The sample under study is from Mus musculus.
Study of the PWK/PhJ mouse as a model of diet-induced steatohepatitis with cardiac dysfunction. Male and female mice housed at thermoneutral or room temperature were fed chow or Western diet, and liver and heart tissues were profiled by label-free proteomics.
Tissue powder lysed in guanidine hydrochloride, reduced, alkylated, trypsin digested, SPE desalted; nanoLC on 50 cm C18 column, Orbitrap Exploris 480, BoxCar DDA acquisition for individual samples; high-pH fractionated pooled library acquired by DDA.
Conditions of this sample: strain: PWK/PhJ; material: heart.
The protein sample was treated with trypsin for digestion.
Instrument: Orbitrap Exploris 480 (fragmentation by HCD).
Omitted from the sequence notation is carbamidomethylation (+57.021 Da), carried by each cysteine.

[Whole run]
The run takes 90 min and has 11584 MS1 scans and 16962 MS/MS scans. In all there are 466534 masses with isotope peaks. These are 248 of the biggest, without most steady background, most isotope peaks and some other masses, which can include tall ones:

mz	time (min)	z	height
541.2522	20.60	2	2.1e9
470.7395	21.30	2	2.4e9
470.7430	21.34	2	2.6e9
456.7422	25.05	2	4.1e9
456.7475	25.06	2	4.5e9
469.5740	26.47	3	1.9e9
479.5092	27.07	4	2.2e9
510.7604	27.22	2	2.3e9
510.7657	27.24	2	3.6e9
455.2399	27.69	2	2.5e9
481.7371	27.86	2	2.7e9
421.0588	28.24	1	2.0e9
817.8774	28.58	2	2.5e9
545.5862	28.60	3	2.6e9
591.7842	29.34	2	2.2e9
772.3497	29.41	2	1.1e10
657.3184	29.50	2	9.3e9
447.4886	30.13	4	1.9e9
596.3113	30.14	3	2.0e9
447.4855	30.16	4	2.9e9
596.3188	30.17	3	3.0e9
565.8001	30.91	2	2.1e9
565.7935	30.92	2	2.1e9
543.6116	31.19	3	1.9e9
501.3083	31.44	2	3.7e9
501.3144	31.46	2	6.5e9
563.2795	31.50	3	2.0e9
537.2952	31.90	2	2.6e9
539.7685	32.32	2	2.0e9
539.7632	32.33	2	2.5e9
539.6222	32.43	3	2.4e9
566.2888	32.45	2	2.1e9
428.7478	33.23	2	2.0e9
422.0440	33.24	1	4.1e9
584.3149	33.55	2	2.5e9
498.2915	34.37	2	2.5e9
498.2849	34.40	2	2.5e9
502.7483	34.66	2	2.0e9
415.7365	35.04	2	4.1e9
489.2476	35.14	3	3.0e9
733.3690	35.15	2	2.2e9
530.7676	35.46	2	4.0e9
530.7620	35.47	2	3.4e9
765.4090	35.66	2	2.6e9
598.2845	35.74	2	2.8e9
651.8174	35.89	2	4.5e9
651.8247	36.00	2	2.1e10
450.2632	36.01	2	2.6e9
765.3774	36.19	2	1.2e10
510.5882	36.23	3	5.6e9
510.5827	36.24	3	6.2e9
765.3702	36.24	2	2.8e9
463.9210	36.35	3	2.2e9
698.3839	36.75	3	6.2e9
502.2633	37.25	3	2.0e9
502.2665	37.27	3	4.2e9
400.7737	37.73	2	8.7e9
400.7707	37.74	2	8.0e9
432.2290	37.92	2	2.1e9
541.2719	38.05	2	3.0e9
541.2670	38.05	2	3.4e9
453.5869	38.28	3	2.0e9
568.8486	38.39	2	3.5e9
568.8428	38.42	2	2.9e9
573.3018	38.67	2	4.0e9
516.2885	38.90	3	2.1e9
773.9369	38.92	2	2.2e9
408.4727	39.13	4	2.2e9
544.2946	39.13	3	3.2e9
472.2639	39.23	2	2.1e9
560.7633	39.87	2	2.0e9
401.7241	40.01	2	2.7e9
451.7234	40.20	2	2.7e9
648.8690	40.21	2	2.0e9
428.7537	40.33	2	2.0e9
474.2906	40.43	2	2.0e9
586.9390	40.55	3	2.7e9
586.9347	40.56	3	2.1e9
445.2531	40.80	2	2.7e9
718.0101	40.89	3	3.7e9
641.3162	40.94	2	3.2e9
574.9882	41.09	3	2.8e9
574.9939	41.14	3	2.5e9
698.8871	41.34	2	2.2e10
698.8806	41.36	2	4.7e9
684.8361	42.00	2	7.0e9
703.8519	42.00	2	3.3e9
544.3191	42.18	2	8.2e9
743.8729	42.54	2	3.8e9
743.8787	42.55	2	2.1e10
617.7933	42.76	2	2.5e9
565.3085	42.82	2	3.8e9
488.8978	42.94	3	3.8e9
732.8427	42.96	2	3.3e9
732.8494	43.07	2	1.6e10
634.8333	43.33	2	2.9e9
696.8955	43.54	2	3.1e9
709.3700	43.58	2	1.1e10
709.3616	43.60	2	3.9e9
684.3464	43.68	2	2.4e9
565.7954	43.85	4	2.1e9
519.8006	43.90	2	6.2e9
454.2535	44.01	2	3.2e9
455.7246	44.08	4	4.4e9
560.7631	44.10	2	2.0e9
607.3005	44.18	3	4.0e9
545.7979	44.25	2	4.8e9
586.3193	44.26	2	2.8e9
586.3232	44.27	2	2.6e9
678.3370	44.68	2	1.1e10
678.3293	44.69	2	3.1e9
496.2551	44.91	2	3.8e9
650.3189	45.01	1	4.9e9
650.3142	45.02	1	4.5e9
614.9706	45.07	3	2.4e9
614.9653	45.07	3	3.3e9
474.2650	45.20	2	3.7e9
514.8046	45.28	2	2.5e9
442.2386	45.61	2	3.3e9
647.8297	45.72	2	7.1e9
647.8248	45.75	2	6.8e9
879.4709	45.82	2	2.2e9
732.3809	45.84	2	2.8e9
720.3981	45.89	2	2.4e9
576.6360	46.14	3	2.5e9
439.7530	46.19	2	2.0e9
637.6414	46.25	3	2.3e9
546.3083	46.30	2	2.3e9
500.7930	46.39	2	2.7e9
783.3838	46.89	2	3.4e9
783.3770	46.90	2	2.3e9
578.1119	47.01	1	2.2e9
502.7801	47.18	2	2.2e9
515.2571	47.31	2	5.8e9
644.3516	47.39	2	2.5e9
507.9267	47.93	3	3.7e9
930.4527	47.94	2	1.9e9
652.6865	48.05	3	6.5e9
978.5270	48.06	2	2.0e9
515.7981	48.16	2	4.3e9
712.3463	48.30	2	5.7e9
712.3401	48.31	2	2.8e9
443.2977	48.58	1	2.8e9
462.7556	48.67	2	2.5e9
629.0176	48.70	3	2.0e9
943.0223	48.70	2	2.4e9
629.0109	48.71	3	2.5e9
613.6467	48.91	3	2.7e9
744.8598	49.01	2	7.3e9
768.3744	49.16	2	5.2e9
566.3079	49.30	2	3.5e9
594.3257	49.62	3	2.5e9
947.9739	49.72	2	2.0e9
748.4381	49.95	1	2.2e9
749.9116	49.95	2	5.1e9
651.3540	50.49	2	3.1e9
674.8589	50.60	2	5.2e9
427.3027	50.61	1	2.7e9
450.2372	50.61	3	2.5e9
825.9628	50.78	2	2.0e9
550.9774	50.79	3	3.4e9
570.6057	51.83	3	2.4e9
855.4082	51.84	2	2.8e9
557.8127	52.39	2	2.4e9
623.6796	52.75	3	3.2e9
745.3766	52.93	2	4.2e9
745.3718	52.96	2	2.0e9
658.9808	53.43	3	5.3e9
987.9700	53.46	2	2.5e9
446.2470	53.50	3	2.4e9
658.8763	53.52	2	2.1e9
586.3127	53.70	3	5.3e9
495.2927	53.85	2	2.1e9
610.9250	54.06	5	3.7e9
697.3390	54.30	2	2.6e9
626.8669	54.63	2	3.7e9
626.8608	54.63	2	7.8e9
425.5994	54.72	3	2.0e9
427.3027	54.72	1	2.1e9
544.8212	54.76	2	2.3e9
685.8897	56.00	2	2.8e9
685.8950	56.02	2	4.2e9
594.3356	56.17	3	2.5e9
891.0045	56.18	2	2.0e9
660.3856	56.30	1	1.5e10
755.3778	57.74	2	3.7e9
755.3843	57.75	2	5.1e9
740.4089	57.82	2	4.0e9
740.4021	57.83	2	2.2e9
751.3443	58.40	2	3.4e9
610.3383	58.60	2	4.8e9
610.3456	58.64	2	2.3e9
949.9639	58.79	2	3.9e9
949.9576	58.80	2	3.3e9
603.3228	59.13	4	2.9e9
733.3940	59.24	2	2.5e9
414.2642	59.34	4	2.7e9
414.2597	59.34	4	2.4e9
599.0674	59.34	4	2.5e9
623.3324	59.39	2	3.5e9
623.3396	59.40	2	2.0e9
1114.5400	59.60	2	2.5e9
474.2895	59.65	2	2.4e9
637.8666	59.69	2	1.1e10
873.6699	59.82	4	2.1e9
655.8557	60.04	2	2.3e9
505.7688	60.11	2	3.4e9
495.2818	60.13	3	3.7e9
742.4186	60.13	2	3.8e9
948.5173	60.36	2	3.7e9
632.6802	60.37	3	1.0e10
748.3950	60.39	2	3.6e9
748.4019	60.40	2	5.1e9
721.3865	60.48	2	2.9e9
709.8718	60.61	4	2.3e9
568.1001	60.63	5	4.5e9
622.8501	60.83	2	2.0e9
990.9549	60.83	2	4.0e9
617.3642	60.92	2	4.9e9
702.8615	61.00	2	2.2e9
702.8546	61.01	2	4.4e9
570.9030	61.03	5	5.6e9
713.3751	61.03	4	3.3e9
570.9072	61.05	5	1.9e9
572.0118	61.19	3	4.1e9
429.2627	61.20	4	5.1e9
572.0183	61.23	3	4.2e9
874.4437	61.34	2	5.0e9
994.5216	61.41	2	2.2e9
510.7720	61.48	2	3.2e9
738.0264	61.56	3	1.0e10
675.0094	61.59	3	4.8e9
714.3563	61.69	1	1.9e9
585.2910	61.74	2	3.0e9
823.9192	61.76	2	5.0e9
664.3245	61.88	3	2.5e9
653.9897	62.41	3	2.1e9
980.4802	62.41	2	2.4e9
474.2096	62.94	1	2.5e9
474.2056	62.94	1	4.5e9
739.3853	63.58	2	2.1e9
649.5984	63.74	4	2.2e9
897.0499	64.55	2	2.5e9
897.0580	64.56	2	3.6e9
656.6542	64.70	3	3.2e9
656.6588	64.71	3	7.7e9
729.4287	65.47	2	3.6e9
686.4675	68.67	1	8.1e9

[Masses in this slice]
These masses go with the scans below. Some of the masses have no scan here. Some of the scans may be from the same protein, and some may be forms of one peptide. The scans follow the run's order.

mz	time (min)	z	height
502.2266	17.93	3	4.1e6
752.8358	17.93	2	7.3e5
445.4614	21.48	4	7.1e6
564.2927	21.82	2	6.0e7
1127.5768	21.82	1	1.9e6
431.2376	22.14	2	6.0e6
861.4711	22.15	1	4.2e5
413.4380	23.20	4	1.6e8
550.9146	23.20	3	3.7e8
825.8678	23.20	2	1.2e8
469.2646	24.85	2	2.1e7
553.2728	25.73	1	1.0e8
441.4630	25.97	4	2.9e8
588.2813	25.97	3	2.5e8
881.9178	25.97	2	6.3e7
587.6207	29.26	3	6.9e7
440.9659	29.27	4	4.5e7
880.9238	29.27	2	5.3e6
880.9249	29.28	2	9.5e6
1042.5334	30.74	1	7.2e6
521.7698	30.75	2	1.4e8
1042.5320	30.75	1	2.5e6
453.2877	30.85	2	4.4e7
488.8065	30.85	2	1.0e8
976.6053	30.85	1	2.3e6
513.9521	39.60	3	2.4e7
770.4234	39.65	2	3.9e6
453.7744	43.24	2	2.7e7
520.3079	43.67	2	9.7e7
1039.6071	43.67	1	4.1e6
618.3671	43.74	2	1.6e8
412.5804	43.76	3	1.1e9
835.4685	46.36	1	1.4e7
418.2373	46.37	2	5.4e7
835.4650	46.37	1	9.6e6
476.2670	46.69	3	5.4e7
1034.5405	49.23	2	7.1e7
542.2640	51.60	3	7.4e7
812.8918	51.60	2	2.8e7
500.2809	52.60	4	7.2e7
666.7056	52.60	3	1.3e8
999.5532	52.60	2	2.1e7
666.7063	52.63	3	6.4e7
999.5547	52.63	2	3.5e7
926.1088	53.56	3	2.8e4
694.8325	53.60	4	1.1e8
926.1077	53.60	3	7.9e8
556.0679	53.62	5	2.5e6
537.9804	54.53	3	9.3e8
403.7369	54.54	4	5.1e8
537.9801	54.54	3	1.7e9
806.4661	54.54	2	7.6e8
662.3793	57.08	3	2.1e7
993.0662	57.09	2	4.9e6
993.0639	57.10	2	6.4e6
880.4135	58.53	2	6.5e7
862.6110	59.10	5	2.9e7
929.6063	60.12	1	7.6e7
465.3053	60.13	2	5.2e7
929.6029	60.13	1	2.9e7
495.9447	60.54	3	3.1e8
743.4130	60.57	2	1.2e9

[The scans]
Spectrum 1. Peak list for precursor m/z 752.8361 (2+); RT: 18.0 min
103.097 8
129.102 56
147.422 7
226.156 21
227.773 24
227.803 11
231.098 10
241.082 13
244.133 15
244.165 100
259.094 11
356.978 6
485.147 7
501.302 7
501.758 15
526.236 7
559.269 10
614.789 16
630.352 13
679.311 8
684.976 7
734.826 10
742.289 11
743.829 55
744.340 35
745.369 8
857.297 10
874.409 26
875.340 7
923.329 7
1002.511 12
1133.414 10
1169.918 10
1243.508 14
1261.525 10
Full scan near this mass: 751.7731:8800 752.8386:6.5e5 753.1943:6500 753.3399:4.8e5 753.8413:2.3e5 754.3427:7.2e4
Fragment assignments: y2 244.165, y4 501.302, y5 630.352, y6 745.369, y7 874.409, y8 1002.511, y8++ 501.758, y9++ 559.269, b2 259.094, b7 875.340, b9 1133.414, b10 1261.525, y1-H2O 129.102, y2-H2O 226.156, y10-H2O++ 614.789, y11-H2O++ 679.311, b2-H2O 241.082, b4-H2O 485.147, b6-H2O 742.289, b10-H2O 1243.508, a2 231.098, precursor-H2O++ 743.829
Match: EEEDKEDEEKPK 99%

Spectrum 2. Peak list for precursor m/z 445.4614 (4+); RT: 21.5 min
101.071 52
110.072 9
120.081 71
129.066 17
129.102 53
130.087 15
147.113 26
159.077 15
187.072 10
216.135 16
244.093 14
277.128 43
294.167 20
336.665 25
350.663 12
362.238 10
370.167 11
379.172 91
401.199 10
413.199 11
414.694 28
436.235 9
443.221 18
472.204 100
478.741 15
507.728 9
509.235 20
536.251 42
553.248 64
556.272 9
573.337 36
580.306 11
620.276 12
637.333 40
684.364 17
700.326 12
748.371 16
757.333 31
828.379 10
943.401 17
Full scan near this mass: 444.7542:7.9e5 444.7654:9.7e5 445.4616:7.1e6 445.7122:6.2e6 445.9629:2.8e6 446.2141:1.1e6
Fragment assignments: none
Match: no reliable match

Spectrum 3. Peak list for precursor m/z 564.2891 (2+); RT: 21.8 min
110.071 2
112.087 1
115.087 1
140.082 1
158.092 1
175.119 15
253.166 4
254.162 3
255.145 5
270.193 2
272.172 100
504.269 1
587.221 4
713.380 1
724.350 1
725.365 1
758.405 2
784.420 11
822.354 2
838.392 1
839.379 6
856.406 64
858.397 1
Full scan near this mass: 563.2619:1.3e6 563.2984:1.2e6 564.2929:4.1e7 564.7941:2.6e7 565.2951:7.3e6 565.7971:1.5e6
Fragment assignments: y1 175.119, y2 272.172, b2 270.193, b7 856.406, y1-NH3 158.092, y2-H2O 254.162, y2-NH3 255.145, b2-NH3 253.166, b4-NH3 504.269, b6-NH3 724.350, b7-H2O 838.392, b7-NH3 839.379, immonium H 110.071, immonium R-NH3 112.087
Match: LRHNGYDPR 90%

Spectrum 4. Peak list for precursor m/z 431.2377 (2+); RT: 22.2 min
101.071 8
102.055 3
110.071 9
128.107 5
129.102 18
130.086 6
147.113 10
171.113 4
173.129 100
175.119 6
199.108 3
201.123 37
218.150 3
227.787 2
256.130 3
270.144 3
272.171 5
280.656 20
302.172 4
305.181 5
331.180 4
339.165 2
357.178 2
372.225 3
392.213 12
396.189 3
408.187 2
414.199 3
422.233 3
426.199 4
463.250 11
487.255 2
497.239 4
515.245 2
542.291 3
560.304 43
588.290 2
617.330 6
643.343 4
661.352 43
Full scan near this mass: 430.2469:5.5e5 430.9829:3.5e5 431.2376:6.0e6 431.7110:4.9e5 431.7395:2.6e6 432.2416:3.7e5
Fragment assignments: y1 147.113, y2 218.150, y3 305.181, y4 392.213, y5 463.250, y6 560.304, y6++ 280.656, y7 661.352, y7++ 331.180, b2 201.123, b3 302.172, y1-H2O 129.102, y1-NH3 130.086, y6-H2O 542.291, y7-H2O 643.343, a2 173.129, precursor-H2O++ 422.233, int TP-CO 171.113, int TP 199.108, int PAS 256.130, int TPA 270.144, int TPAS 357.178, int PASSA 414.199
Match: TVTPASSAK 99%

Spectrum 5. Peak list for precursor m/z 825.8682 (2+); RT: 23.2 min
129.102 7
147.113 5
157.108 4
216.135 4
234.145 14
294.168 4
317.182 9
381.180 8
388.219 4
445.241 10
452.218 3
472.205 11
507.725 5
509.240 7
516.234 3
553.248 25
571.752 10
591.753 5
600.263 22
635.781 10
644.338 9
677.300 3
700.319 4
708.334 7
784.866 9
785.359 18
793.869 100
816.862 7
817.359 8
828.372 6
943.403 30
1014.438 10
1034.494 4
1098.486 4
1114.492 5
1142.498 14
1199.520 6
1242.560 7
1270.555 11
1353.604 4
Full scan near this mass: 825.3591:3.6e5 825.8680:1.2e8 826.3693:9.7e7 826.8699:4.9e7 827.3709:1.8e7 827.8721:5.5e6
Fragment assignments: y1 147.113, y2 234.145, y3 381.180, y4 452.218, y5 509.240, y7 708.334, y11 1098.486, b2 294.168, b5 553.248, b6 700.319, b8 828.372, b9 943.403, b9++ 472.205, b10 1014.438, b10++ 507.725, b11 1142.498, b11++ 571.752, b12 1199.520, b12++ 600.263, b13 1270.555, b13++ 635.781, y1-H2O 129.102, y2-H2O 216.135, y3-CH4SO 317.182, y4-CH4SO 388.219, y5-CH4SO 445.241, y7-CH4SO 644.338, y11-CH4SO 1034.494, b12-NH3++ 591.753, a13 1242.560, precursor-CH4SO++ 793.869, precursor-H2O++ 816.862, precursor-NH3++ 817.359
Match: RHSGDFGADAQGAM[Oxidation]SK 98%

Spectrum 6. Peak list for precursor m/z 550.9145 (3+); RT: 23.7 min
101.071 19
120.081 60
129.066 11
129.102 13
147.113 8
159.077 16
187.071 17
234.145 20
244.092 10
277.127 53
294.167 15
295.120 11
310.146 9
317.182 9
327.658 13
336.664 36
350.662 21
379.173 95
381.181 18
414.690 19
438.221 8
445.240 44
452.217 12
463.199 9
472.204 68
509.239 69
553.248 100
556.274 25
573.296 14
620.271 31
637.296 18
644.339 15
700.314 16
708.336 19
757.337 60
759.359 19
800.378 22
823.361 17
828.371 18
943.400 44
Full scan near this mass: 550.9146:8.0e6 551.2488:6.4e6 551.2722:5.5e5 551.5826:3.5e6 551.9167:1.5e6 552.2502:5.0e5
The same neutral mass as scan 5, at another charge and at about the same time. Recurring here: that scan's b9, b9++, y1, y2, y3, y4, y5 and y7.
Fragment assignments: y1 147.113, y2 234.145, y3 381.181, y4 452.217, y5 509.239, y6 637.296, y7 708.336, y8 823.361, b2 294.167, b4 438.221, b5 553.248, b5++ 277.127, b6 700.314, b6++ 350.662, b7 757.337, b7++ 379.173, b8 828.371, b8++ 414.690, b9 943.400, b9++ 472.204, y1-H2O 129.102, y3-CH4SO 317.182, y5-CH4SO 445.240, y6-CH4SO 573.296, y6-NH3 620.271, y6-H2O++ 310.146, y7-CH4SO 644.339, y8-CH4SO 759.359, b9-H2O++ 463.199, a8 800.378, int GA 129.066, int AD-CO 159.077, int AD 187.071, int GAD 244.092, immonium Q 101.071, immonium F 120.081
Match: RHSGDFGADAQGAM[Oxidation]SK 99%

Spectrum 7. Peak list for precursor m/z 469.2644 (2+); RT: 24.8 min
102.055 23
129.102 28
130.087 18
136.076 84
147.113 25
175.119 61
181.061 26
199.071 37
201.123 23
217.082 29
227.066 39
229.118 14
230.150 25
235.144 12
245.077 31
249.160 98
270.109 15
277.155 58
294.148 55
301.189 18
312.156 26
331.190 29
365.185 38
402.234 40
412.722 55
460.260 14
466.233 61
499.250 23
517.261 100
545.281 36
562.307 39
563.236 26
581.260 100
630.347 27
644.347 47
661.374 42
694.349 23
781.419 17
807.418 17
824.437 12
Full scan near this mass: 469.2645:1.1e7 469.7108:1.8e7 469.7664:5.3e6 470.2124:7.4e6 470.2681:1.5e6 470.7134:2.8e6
Fragment assignments: y1 175.119, y5 562.307, y6 661.374, y6++ 331.190, y7 824.437, y7++ 412.722, b2 277.155, y5-NH3 545.281, y6-NH3 644.347, y7-NH3 807.418, a2 249.160, precursor-H2O++ 460.260, immonium Y 136.076
Match: LYVSSGRR 99%

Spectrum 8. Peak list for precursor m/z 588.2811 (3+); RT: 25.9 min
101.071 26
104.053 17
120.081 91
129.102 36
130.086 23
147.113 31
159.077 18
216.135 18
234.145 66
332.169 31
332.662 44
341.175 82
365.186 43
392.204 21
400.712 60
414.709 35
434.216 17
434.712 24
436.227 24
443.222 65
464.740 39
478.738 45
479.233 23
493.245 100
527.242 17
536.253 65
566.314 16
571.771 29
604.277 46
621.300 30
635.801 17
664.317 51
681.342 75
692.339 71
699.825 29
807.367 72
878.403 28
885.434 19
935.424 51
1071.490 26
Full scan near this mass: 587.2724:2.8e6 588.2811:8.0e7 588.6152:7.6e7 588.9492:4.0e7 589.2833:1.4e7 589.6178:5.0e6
Fragment assignments: y1 147.113, y2 234.145, y3 365.186, y4 436.227, y5 493.245, y6 621.300, y7 692.339, y8 807.367, y9 878.403, y10 935.424, b5 566.314, b6 681.342, b6++ 341.175, b7++ 414.709, b8 885.434, b8++ 443.222, b9++ 478.738, b10 1071.490, b10++ 536.253, b11++ 571.771, b12++ 635.801, b13++ 664.317, b14++ 699.825, y1-H2O 129.102, y1-NH3 130.086, y2-H2O 216.135, y6-NH3 604.277, b6-H2O++ 332.169, b6-NH3++ 332.662, b8-H2O++ 434.216, b10-H2O++ 527.242, immonium Q 101.071, immonium M 104.053, immonium F 120.081
Match: KRHSGDFGADAQGAMSK 99%

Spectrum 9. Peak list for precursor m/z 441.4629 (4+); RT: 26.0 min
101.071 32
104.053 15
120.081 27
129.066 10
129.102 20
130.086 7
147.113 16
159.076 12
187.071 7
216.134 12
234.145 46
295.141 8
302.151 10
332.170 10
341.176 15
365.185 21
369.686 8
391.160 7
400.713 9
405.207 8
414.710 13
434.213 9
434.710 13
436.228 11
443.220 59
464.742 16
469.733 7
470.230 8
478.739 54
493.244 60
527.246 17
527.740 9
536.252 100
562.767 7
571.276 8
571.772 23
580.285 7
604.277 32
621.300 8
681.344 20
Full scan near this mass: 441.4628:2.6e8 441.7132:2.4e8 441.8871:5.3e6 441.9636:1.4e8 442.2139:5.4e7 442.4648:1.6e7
Same neutral mass as scan 8, at another charge and at about the same time. Recurring here: that scan's b10++, b11++, y1, y2, y3, y4, y5 and y6.
Fragment assignments: y1 147.113, y2 234.145, y3 365.185, y4 436.228, y5 493.244, y6 621.300, b6 681.344, b6++ 341.176, b7++ 414.710, b8++ 443.220, b9++ 478.739, b10++ 536.252, b11++ 571.772, y1-H2O 129.102, y1-NH3 130.086, y2-H2O 216.134, y6-NH3 604.277, y6-H2O++ 302.151, b6-H2O++ 332.170, b8-H2O++ 434.213, b8-NH3++ 434.710, b9-H2O++ 469.733, b9-NH3++ 470.230, b10-H2O++ 527.246, b10-NH3++ 527.740, b11-H2O++ 562.767, int GA 129.066, int AD-CO 159.076, int AD 187.071, int DFGA 391.160, immonium Q 101.071, immonium M 104.053, immonium F 120.081
Match: KRHSGDFGADAQGAMSK 99%

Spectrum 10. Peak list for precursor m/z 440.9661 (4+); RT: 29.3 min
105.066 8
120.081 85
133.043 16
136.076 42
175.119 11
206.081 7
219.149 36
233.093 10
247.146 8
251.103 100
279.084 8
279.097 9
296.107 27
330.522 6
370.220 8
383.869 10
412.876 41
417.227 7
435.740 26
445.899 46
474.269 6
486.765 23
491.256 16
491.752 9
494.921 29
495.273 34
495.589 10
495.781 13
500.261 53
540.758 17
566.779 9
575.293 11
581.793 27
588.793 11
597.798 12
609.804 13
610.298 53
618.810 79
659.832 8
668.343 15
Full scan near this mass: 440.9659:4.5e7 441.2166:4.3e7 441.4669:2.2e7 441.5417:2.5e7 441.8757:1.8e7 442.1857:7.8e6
Fragment assignments: y1 175.119, y9++ 495.273, y9+++ 330.522, y10++ 575.293, y10+++ 383.869, y11++ 618.810, y11+++ 412.876, y12++ 668.343, y12+++ 445.899, y13+++ 494.921, b2 279.097, y9-NH3++ 486.765, y10-NH3++ 566.779, y11-H2O++ 609.804, y11-NH3++ 610.298, y12-NH3++ 659.832, a2 251.103, int FV-CO 219.149, int FV 247.146, immonium F 120.081, immonium C(cam) 133.043, immonium Y 136.076
Match: DYFVSCPGRGHGRPR 90%

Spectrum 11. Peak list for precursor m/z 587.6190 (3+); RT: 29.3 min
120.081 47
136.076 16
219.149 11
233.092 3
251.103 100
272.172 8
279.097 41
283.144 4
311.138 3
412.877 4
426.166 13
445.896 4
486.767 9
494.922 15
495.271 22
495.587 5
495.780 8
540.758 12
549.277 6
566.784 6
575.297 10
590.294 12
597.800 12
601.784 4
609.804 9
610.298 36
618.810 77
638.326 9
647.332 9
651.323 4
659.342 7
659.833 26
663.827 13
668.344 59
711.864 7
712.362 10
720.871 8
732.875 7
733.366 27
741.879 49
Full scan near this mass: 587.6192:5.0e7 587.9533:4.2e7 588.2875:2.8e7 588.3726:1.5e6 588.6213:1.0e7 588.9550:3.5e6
Same neutral mass as scan 10, at another charge and at about the same time. Shared peaks include scan 10's b2, y10++, y11++, y12++, y12+++ and y13+++.
Fragment assignments: y2 272.172, y10++ 575.297, y11++ 618.810, y12++ 668.344, y12+++ 445.896, y13++ 741.879, y13+++ 494.922, y14+++ 549.277, b2 279.097, b3 426.166, y9-NH3++ 486.767, y10-NH3++ 566.784, y11-H2O++ 609.804, y11-NH3++ 610.298, y12-H2O++ 659.342, y12-NH3++ 659.833, y13-H2O++ 732.875, y13-NH3++ 733.366, a2 251.103, int YF-CO 283.144, int YF 311.138, immonium F 120.081, immonium Y 136.076
Match: DYFVSCPGRGHGRPR 90%

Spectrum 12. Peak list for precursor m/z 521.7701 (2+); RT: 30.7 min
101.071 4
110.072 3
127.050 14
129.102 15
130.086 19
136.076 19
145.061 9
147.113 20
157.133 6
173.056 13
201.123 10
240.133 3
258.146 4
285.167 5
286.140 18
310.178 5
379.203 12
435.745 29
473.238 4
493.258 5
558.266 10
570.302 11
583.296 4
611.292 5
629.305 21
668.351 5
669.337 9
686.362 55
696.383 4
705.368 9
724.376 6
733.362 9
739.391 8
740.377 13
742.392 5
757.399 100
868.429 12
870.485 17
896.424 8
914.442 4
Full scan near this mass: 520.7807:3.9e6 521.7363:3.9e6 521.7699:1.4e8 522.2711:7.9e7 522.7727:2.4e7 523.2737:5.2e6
Fragment assignments: y1 147.113, y2 310.178, y3 473.238, y5 686.362, y6 757.399, y6++ 379.203, y7 870.485, y7++ 435.745, y8++ 493.258, b2 173.056, b3 286.140, b6 570.302, b7 733.362, b8 896.424, y1-H2O 129.102, y1-NH3 130.086, y5-NH3 669.337, y6-NH3 740.377, a2 145.061, a3 258.146, a7 705.368, a8 868.429, int AGR 285.167, immonium Y 136.076
Match: GDLAGRYYK 99%

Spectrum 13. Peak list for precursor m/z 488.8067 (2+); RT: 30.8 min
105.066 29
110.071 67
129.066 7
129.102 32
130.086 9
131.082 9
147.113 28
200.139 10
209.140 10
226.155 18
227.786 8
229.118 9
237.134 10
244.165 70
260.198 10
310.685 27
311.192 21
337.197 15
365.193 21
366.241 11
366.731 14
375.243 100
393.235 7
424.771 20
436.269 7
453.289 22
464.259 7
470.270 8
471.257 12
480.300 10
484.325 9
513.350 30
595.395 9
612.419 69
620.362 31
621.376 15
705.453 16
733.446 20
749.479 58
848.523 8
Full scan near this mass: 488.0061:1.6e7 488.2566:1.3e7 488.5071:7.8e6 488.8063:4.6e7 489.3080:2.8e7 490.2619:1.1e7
Fragment assignments: y1 147.113, y2 244.165, y4 513.350, y5 612.419, y6 749.479, y6++ 375.243, y8++ 453.289, b2 129.066, b4 365.193, b5 464.259, b6 620.362, b6++ 310.685, b7 733.446, y1-H2O 129.102, y1-NH3 130.086, y2-H2O 226.155, y5-NH3 595.395, y6-NH3++ 366.731, a3 200.139, a4 337.197, a5 436.269, a7 705.453, int VH-CO 209.140, int VH 237.134, int HVR 393.235, immonium H 110.071
Match: AGVHVRIPK 99%

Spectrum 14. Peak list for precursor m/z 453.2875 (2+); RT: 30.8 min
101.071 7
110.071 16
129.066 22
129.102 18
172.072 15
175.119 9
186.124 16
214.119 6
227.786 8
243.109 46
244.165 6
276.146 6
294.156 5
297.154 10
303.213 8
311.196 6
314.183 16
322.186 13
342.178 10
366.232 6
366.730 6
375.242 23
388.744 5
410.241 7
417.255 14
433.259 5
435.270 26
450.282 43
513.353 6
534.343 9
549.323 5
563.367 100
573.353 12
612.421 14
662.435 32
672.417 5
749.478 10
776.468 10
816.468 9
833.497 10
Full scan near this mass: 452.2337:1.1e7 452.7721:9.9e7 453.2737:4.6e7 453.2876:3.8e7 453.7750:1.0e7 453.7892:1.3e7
Relative to scan 13, this peptide measures about 71.04 Da lighter. The two peak together, so the shorter may have broken off the longer in the ion source. Recurring here: scan 13's y2, y4, y5, y6 and y6++. Moved by the same mass: that scan's b4 to 294.156 (b3 here), b6 to 549.323 (b5 here).
Fragment assignments: y2 244.165, y4 513.353, y5 612.421, y6 749.478, y6++ 375.242, b3 294.156, b5 549.323, y6-NH3++ 366.730, b3-H2O 276.146, a2 129.102, immonium H 110.071
Match: GVHVRIPK 99%

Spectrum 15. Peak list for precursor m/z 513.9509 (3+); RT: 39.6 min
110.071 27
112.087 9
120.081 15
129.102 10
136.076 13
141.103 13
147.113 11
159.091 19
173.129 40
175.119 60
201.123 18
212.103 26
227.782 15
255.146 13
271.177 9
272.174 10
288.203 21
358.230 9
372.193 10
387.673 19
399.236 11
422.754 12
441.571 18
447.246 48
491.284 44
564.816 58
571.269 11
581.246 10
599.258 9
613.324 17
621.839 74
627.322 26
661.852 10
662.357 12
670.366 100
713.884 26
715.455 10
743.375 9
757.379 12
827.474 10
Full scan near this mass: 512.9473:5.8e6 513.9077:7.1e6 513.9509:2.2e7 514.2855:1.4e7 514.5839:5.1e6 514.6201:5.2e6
Fragment assignments: y1 175.119, y6 715.455, y6++ 358.230, y7++ 422.754, y8++ 491.284, y9++ 564.816, y10++ 621.839, y11++ 670.366, y11+++ 447.246, y12++ 713.884, b2 201.123, y7-NH3 827.474, y10-NH3++ 613.324, y11-NH3++ 661.852, a2 173.129, int PN 212.103, immonium H 110.071, immonium R-NH3 112.087, immonium F 120.081, y11-NH3++ M+1 662.357
Match: LSPNFHEAVTLRR 99%

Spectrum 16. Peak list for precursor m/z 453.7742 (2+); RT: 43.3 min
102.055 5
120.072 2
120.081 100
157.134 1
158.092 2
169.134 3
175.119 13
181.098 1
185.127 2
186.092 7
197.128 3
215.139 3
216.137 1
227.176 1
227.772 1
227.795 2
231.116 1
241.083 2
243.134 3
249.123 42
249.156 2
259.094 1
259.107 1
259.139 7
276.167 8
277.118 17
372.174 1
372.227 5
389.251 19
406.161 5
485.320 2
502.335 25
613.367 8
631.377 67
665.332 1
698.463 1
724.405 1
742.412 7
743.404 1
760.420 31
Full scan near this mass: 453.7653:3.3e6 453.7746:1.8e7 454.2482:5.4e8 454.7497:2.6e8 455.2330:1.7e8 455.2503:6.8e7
Fragment assignments: y1 175.119, y2 276.167, y3 389.251, y4 502.335, b5 631.377, y1-NH3 158.092, y2-NH3 259.139, y3-NH3 372.227, b5-H2O 613.367, a1 102.055, int IT-H2O 197.128, int IT 215.139, int LI 227.176, immonium F 120.081
Match: EKFLITR 40%; alternatively EFKLITR 5%; alternatively something unlisted 55%
The order of two neighbouring residues is in doubt.

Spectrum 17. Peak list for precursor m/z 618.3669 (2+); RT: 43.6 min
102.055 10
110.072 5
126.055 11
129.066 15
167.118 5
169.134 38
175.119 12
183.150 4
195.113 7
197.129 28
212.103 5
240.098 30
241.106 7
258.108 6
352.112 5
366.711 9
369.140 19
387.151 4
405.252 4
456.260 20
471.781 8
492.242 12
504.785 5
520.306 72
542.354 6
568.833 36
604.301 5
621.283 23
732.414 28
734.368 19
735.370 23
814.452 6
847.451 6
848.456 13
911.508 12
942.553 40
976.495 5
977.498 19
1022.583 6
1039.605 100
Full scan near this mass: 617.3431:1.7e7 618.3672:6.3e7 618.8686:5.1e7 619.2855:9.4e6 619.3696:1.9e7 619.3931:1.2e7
Fragment assignments: y6 732.414, y6++ 366.711, y8 942.553, y8++ 471.781, y9 1039.605, y9++ 520.306, y10++ 568.833, b2 197.129, y9-NH3 1022.583, a2 169.134, int PP-CO 167.118, int PP 195.113, int PPPL 405.252
Match: VPPPLPQFGRK 90%

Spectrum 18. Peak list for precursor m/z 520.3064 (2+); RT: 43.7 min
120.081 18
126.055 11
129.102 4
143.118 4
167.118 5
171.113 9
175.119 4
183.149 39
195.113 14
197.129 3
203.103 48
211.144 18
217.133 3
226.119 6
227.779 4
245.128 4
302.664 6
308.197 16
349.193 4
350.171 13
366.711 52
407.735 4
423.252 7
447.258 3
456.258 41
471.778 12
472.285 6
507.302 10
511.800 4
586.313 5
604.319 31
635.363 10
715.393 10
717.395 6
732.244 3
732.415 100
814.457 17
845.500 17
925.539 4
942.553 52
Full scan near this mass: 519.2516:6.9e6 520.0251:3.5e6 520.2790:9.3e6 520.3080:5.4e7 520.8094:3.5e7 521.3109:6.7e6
Compared with scan 17, this peptide measures about 196.12 Da lighter. Recurring here: that scan's y6, y6++, y8 and y8++.
Fragment assignments: y4 507.302, y5 635.363, y6 732.415, y6++ 366.711, y7 845.500, y7++ 423.252, y8 942.553, y8++ 471.778, b2 195.113, b3 308.197, b8++ 447.258, y1-H2O 129.102, y6-NH3 715.393, a2 167.118, int PL-CO 183.149, int PL 211.144, int PQ 226.119, int PQFGR 586.313, immonium F 120.081
Match: PPLPQFGRK 99%

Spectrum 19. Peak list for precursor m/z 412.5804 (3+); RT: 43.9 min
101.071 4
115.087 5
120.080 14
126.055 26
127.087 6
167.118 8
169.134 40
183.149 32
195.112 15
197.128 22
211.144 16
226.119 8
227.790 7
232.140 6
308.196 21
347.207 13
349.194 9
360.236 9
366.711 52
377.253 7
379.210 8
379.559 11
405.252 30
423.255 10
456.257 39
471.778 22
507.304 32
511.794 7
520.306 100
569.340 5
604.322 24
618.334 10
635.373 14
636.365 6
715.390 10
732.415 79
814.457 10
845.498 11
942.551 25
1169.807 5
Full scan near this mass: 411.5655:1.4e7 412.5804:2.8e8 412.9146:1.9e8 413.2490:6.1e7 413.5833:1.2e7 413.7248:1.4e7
Same neutral mass as scan 17, at another charge and at about the same time. The peaks in common include that scan's b2, y6, y6++, y8, y8++ and y9++.
Fragment assignments: y3 360.236, y4 507.304, y6 732.415, y6++ 366.711, y7 845.498, y7++ 423.255, y8 942.551, y8++ 471.778, y9++ 520.306, y9+++ 347.207, y10+++ 379.559, b2 197.128, y5-NH3 618.334, y6-NH3 715.390, y9-NH3++ 511.794, a2 169.134, int PP-CO 167.118, int PL-CO 183.149, int PP 195.112, int PL 211.144, int PQ 226.119, int PPL 308.196, int PPPL 405.252, immonium Q 101.071, immonium F 120.080
Match: VPPPLPQFGRK 99%

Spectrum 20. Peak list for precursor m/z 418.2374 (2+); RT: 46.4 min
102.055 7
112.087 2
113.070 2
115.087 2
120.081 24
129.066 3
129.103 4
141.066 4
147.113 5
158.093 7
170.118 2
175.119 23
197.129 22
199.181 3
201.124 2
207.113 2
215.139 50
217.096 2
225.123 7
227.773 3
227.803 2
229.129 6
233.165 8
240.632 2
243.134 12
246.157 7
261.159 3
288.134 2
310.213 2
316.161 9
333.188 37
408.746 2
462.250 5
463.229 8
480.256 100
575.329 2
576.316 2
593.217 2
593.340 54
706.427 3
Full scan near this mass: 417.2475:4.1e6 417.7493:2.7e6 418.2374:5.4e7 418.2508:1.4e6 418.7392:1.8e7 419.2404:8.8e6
Fragment assignments: y1 175.119, y2 246.157, y3 333.188, y4 480.256, y4++ 240.632, y5 593.340, y6 706.427, b2 243.134, y1-NH3 158.093, y2-NH3 229.129, y3-NH3 316.161, y4-H2O 462.250, y4-NH3 463.229, y5-H2O 575.329, y5-NH3 576.316, b2-H2O 225.123, a1 102.055, a2 215.139, int IF-CO 233.165, int IF 261.159, immonium R-NH3 112.087, immonium F 120.081
Match: ELIFSAR 99%

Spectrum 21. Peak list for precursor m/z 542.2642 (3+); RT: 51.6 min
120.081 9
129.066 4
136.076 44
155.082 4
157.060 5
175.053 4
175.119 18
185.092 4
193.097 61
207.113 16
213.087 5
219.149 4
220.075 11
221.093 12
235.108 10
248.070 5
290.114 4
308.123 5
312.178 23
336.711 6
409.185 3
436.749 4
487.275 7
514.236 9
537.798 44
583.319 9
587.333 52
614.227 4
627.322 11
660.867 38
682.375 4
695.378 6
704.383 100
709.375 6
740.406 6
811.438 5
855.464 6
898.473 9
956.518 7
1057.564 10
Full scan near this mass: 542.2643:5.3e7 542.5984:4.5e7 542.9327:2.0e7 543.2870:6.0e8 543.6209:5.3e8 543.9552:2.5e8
Fragment assignments: y1 175.119, y2 312.178, y4 514.236, y5 627.322, y6 740.406, y7 811.438, y8 898.473, y11++ 583.319, b2 248.070, b6 614.227, a2 220.075
Match: CSPDPGLSALLSDHR 99%

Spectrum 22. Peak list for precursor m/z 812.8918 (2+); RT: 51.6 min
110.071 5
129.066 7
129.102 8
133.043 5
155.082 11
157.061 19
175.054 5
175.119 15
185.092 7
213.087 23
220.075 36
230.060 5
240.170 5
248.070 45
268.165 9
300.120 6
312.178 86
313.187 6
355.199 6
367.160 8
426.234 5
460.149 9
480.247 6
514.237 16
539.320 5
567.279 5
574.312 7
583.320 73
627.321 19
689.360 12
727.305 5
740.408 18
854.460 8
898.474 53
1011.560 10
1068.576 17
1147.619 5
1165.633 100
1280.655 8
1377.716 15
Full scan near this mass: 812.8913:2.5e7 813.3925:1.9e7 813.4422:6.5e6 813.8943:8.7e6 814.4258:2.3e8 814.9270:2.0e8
The same neutral mass as scan 21, in a different charge state and at about the same time. Recurring here: scan 21's b2, y1, y2, y4, y5, y6, y8 and y11++.
Fragment assignments: y1 175.119, y2 312.178, y4 514.237, y5 627.321, y6 740.408, y8 898.474, y9 1011.560, y10 1068.576, y11 1165.633, y11++ 583.320, y12 1280.655, y13 1377.716, y13++ 689.360, b2 248.070, b4 460.149, b7 727.305, y11-H2O 1147.619, y11-H2O++ 574.312, b2-H2O 230.060, a1 133.043, a2 220.075, int PG 155.082, int SP 185.092, int PD 213.087, int PGL 268.165, int SPD 300.120, int PGLS 355.199, int PDPG 367.160, int PGLSA 426.234, int PDPGL 480.247, int PGLSAL 539.320, int PDPGLS 567.279, immonium H 110.071
Match: CSPDPGLSALLSDHR 99%

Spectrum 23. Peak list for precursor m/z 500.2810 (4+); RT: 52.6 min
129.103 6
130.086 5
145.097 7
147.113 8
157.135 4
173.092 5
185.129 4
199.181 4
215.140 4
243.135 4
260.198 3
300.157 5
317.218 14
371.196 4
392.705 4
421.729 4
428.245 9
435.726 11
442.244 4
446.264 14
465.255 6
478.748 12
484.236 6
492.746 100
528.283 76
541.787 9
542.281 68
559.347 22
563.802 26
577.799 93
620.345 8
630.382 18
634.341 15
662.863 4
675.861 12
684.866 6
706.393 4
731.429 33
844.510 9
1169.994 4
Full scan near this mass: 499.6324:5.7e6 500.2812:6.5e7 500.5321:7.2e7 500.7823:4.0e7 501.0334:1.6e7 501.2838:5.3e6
Fragment assignments: y1 147.113, y2 260.198, y3 317.218, y4 446.264, y5 559.347, y6 630.382, y7 731.429, y8 844.510, b7++ 435.726, b8++ 492.746, b9++ 542.281, b10++ 577.799, b11++ 634.341, b12++ 684.866, y1-H2O 129.103, y1-NH3 130.086, y4-H2O 428.245, y12-H2O++ 620.345, b8-NH3++ 484.236, b12-H2O++ 675.861, a2 173.092, int AI-CO 157.135, int AI 185.129, int IT 215.140, int LE 243.135, int LEG 300.157
Match: AERREVENVAITALEGLK 99%

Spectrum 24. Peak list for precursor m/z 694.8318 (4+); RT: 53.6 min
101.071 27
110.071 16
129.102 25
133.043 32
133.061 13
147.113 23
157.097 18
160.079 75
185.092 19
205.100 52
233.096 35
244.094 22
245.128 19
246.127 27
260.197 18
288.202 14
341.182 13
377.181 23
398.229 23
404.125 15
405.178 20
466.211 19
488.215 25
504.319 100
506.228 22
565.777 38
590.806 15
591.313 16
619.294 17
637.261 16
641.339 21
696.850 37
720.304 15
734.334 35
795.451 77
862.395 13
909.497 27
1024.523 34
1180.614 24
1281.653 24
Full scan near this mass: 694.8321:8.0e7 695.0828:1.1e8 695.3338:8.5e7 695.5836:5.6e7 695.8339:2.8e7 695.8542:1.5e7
Fragment assignments: y1 147.113, y2 260.197, y4 504.319, y7 795.451, y7++ 398.229, y8 909.497, y9 1024.523, y11 1180.614, y11++ 590.806, y12 1281.653, y12++ 641.339, b2 233.096, b6 637.261, y1-H2O 129.102, y13-NH3++ 696.850, b7-H2O 720.304, a2 205.100, int GV 157.097, int PS 185.092, int DQ 244.094, int PF 245.128, int DQC 404.125, int PSGY 405.178, int PSGYT 506.228, immonium Q 101.071, immonium H 110.071, immonium C(cam) 133.043
Match: MTPSGYTLDQCIQTGVDNPGHPFIK 90%

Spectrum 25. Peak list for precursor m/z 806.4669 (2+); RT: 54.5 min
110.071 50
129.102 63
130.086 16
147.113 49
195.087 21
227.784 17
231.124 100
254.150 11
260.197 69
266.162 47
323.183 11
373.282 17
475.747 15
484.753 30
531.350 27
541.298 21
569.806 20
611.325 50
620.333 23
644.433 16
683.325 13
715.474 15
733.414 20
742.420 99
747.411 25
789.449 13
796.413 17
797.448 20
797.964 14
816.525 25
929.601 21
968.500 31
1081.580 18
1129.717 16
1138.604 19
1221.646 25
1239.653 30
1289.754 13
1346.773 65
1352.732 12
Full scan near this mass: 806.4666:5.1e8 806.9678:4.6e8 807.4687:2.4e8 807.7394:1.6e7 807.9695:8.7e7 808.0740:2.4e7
Fragment assignments: y1 147.113, y2 260.197, y3 373.282, y5 531.350, y6 644.433, y7 715.474, y8 816.525, y9 929.601, y11 1129.717, y12 1289.754, y13 1346.773, y14++ 742.420, b2 266.162, b3 323.183, b6 683.325, b7 796.413, b9 968.500, b9++ 484.753, b10 1081.580, b10++ 541.298, b11 1138.604, b11++ 569.806, b12 1239.653, b12++ 620.333, b13 1352.732, b14++ 733.414, y1-H2O 129.102, y1-NH3 130.086, b9-H2O++ 475.747, b12-H2O 1221.646, b12-H2O++ 611.325, int HG 195.087, immonium H 110.071
Match: KHGCTVLTALGTILK 99%

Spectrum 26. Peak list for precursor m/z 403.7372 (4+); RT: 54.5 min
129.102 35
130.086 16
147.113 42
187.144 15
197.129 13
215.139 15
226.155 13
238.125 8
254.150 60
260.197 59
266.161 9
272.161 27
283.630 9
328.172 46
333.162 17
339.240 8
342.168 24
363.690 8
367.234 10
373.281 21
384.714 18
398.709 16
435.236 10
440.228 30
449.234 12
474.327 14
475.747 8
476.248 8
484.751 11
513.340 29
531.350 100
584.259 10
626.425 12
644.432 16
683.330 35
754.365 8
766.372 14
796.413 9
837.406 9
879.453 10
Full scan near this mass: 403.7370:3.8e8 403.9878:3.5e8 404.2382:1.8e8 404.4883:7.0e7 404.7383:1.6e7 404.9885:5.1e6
The same neutral mass as scan 25, at another charge and at about the same time. Recurring here: that scan's b6, b7, b9++, y1, y2, y3, y5 and y6.
Fragment assignments: y1 147.113, y2 260.197, y3 373.281, y3++ 187.144, y4 474.327, y5 531.350, y6 644.432, b2 266.161, b5 584.259, b6 683.330, b6++ 342.168, b7 796.413, b7++ 398.709, b8++ 449.234, b9++ 484.751, y1-H2O 129.102, y1-NH3 130.086, y5-H2O 513.340, y6-H2O 626.425, b5-H2O++ 283.630, b6-H2O++ 333.162, b8-H2O 879.453, b8-H2O++ 440.228, b9-H2O++ 475.747, int LT-H2O 197.129, int LT 215.139, int LGT-H2O 254.150, int LGT 272.161, b9-H2O++ M+1 476.248
Match: KHGCTVLTALGTILK 99%

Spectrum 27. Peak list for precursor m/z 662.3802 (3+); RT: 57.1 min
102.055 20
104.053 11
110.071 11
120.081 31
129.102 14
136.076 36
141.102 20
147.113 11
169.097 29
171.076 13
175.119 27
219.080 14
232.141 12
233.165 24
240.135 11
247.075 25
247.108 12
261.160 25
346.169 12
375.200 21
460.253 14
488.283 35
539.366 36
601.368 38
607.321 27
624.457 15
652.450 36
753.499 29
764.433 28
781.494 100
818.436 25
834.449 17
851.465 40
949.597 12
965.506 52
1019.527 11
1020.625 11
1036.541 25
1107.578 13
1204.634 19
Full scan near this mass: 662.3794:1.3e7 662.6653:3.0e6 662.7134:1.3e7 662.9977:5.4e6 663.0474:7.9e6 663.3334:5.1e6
Fragment assignments: y1 175.119, y3 375.200, y4 488.283, y5 601.368, y6 764.433, y7 851.465, y8 965.506, y9 1036.541, y10 1107.578, y11 1204.634, b5 539.366, b6 652.450, b7 781.494, b10 1020.625, y9-NH3 1019.527, b2-NH3++ 120.081, a6 624.457, a7 753.499, int PA-CO 141.102, int PA 169.097, int PAA 240.135, immonium E 102.055, immonium Y 136.076
Match: VRGLLIEPAANSYLLAER 99%

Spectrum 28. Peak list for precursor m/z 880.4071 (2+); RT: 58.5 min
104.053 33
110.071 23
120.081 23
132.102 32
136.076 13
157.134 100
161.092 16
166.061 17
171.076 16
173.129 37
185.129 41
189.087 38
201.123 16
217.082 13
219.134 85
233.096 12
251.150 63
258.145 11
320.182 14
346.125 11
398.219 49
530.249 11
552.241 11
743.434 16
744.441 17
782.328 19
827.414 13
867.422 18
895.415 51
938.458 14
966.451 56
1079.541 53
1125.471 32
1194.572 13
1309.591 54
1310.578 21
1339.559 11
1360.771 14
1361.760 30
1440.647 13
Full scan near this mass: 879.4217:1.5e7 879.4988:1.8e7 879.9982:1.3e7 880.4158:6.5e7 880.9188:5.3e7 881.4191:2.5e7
Fragment assignments: none
Match: unknown

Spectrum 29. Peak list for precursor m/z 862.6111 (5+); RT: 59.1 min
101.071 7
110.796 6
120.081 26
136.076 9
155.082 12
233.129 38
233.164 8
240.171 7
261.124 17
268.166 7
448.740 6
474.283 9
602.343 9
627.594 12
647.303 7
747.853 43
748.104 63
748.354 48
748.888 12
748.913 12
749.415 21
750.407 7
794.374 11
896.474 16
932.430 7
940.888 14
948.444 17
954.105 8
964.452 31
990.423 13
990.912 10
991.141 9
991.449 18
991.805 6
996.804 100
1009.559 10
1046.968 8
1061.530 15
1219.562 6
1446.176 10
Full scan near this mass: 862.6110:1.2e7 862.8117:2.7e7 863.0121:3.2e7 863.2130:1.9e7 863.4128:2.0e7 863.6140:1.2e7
Fragment assignments: y4 474.283, y5 602.343, y6 749.415, y7 896.474, y7++ 448.740, y8 1009.559, y20++ 1219.562, y25++ 1446.176, y25+++ 964.452, y26+++ 996.804, b5 647.303, b6 794.374, b8 948.444, b9 1061.530, a2 233.164, int PG 155.082, int PY-CO 233.129, int PY 261.124, int PGI 268.166, immonium Q 101.071, immonium F 120.081, immonium Y 136.076
Match: LFQEEFPGIPYPPDAAVECHRGECQSEGVLFFQGNRK 90%

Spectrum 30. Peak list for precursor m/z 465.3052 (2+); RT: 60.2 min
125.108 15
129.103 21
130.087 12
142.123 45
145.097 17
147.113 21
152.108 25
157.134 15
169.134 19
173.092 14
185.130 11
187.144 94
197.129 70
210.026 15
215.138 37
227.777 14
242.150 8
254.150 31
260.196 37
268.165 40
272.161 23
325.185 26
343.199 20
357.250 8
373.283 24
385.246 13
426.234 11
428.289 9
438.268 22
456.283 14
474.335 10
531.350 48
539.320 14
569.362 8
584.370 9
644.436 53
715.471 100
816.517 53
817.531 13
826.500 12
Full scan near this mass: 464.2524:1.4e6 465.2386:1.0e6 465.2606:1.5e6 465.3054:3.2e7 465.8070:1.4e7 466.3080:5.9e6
Relative to scan 25, the neutral mass is about 682.32 Da lighter. The peaks in common include that scan's y1, y2, y3, y5, y6, y7 and y8. Shifted by that mass: that scan's b11 to 456.283 (b5 here).
Fragment assignments: y1 147.113, y2 260.196, y3 373.283, y4 474.335, y5 531.350, y6 644.436, y7 715.471, y8 816.517, b2 215.138, b5 456.283, y1-H2O 129.103, y1-NH3 130.087, b2-H2O 197.129, b3-H2O 268.165, b5-H2O 438.268, b6-H2O 539.320, a2 187.144, a5 428.289, int TA-CO 145.097, int AL-CO 157.134, int TA 173.092, int AL 185.130, int ALG 242.150, int LGT-H2O 254.150, int LGT 272.161, int TALG 343.199, int LGTI 385.246
Match: LTALGTILK 99%

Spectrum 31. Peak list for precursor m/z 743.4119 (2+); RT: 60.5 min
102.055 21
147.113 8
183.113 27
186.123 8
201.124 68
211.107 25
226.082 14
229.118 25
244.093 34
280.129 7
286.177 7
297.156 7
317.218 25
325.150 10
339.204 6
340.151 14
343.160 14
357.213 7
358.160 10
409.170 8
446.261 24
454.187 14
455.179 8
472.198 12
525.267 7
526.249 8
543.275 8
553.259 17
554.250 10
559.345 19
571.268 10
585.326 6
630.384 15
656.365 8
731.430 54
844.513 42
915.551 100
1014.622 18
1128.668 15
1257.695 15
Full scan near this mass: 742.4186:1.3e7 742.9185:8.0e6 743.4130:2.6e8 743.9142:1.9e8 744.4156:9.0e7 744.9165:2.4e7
Compared with scan 23, the neutral mass is about 512.29 Da lighter. Recurring here: scan 23's y1, y3, y4, y5, y6, y7 and y8.
Fragment assignments: y1 147.113, y3 317.218, y4 446.261, y5 559.345, y6 630.384, y7 731.430, y8 844.513, y9 915.551, y10 1014.622, y11 1128.668, y12 1257.695, b2 229.118, b3 358.160, b5 571.268, y7-H2O++ 357.213, b2-H2O 211.107, b3-H2O 340.151, b4-NH3 455.179, b5-H2O 553.259, b5-NH3 554.250, a1 102.055, a2 201.124, a5 543.275, int EN-H2O 226.082, int EN 244.093, int AIT 286.177, int VEN-H2O 325.150, int VEN 343.160
Match: EVENVAITALEGLK 99%

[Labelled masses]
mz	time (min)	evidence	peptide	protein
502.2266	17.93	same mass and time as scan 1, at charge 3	EEEDKEDEEKPK	Hsp90ab1
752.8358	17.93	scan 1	EEEDKEDEEKPK	Hsp90ab1
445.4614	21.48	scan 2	no label	-
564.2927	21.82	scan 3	LRHNGYDPR	Ckmt2
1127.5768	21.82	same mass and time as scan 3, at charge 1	LRHNGYDPR	Ckmt2
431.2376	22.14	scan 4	TVTPASSAK	Dpysl2
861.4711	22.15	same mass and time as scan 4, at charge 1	TVTPASSAK	Dpysl2
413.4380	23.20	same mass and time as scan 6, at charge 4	RHSGDFGADAQGAM[Oxidation]SK	Mb
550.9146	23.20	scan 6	RHSGDFGADAQGAM[Oxidation]SK	Mb
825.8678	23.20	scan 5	RHSGDFGADAQGAM[Oxidation]SK	Mb
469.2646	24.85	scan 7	LYVSSGRR	Hpx
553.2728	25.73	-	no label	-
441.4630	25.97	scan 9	KRHSGDFGADAQGAMSK	Mb
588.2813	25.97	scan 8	KRHSGDFGADAQGAMSK	Mb
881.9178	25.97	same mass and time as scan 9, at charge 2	KRHSGDFGADAQGAMSK	Mb
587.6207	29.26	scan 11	DYFVSCPGRGHGRPR	Hpx
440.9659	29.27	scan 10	DYFVSCPGRGHGRPR	Hpx
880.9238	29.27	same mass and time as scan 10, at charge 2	DYFVSCPGRGHGRPR	Hpx
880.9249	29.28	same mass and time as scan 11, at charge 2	DYFVSCPGRGHGRPR	Hpx
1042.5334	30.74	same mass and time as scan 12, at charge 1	GDLAGRYYK	Ckmt2
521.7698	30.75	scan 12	GDLAGRYYK	Ckmt2
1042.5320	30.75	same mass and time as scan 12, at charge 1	GDLAGRYYK	Ckmt2
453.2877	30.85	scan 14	GVHVRIPK	Ckmt2
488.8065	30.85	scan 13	AGVHVRIPK	Ckmt2
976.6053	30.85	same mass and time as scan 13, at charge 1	AGVHVRIPK	Ckmt2
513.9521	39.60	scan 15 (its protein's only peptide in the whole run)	LSPNFHEAVTLRR	Ptgr3 (rests on one peptide)
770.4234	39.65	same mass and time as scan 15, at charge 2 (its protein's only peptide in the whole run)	LSPNFHEAVTLRR	Ptgr3 (rests on one peptide)
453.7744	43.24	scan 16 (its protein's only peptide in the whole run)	EKFLITR (only a guess)	Adam9, if the peptide is right (rests on one peptide)
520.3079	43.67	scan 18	PPLPQFGRK	Ckmt2
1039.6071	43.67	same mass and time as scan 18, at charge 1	PPLPQFGRK	Ckmt2
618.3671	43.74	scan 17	VPPPLPQFGRK	Ckmt2
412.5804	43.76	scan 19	VPPPLPQFGRK	Ckmt2
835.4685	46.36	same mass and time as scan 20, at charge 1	ELIFSAR	Auh
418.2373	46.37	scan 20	ELIFSAR	Auh
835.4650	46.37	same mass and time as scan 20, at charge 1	ELIFSAR	Auh
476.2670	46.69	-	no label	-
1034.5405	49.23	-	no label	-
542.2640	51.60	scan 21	CSPDPGLSALLSDHR	a variant or close relative of Hpx
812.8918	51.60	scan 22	CSPDPGLSALLSDHR	a variant or close relative of Hpx
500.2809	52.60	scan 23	AERREVENVAITALEGLK	Ckmt2
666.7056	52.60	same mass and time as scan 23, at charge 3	AERREVENVAITALEGLK	Ckmt2
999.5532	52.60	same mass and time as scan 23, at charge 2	AERREVENVAITALEGLK	Ckmt2
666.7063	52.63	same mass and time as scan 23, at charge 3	AERREVENVAITALEGLK	Ckmt2
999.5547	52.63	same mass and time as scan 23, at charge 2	AERREVENVAITALEGLK	Ckmt2
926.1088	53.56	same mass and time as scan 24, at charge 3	MTPSGYTLDQCIQTGVDNPGHPFIK	Ckmt2
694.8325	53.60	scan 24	MTPSGYTLDQCIQTGVDNPGHPFIK	Ckmt2
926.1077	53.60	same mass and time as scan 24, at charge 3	MTPSGYTLDQCIQTGVDNPGHPFIK	Ckmt2
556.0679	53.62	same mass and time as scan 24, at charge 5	MTPSGYTLDQCIQTGVDNPGHPFIK	Ckmt2
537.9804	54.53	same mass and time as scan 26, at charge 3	KHGCTVLTALGTILK	Mb
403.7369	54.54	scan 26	KHGCTVLTALGTILK	Mb
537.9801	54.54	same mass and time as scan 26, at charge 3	KHGCTVLTALGTILK	Mb
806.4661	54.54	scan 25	KHGCTVLTALGTILK	Mb
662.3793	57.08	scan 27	VRGLLIEPAANSYLLAER	Tgm2
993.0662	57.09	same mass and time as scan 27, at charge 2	VRGLLIEPAANSYLLAER	Tgm2
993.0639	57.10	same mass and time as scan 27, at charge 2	VRGLLIEPAANSYLLAER	Tgm2
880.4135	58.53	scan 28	no label	-
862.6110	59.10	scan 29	LFQEEFPGIPYPPDAAVECHRGECQSEGVLFFQGNRK	Hpx
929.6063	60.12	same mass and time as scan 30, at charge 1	LTALGTILK	Mb
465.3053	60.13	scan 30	LTALGTILK	Mb
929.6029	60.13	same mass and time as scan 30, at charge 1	LTALGTILK	Mb
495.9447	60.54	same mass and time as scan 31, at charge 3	EVENVAITALEGLK	Ckmt2
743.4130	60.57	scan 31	EVENVAITALEGLK	Ckmt2

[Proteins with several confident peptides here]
- Scans 3, 12, 13, 14, 17, 18, 19, 23, 24 and 31: 9 peptides of Creatine kinase S-type, mitochondrial (Ckmt2, Q6P8J7). These scans cover residues 80-104, 129-137, 183-209, 327-335 and 409-419 of its 419 residues.
- Scans 5, 6, 8, 9, 25, 26 and 30: 4 peptides of Myoglobin (Mb, P04247). These scans cover residues 64-78 and 118-134 of its 154 residues.
- Scans 7, 10, 11, 21, 22 and 29: 4 peptides of Hemopexin (Hpx, Q91X72) or of its close relatives.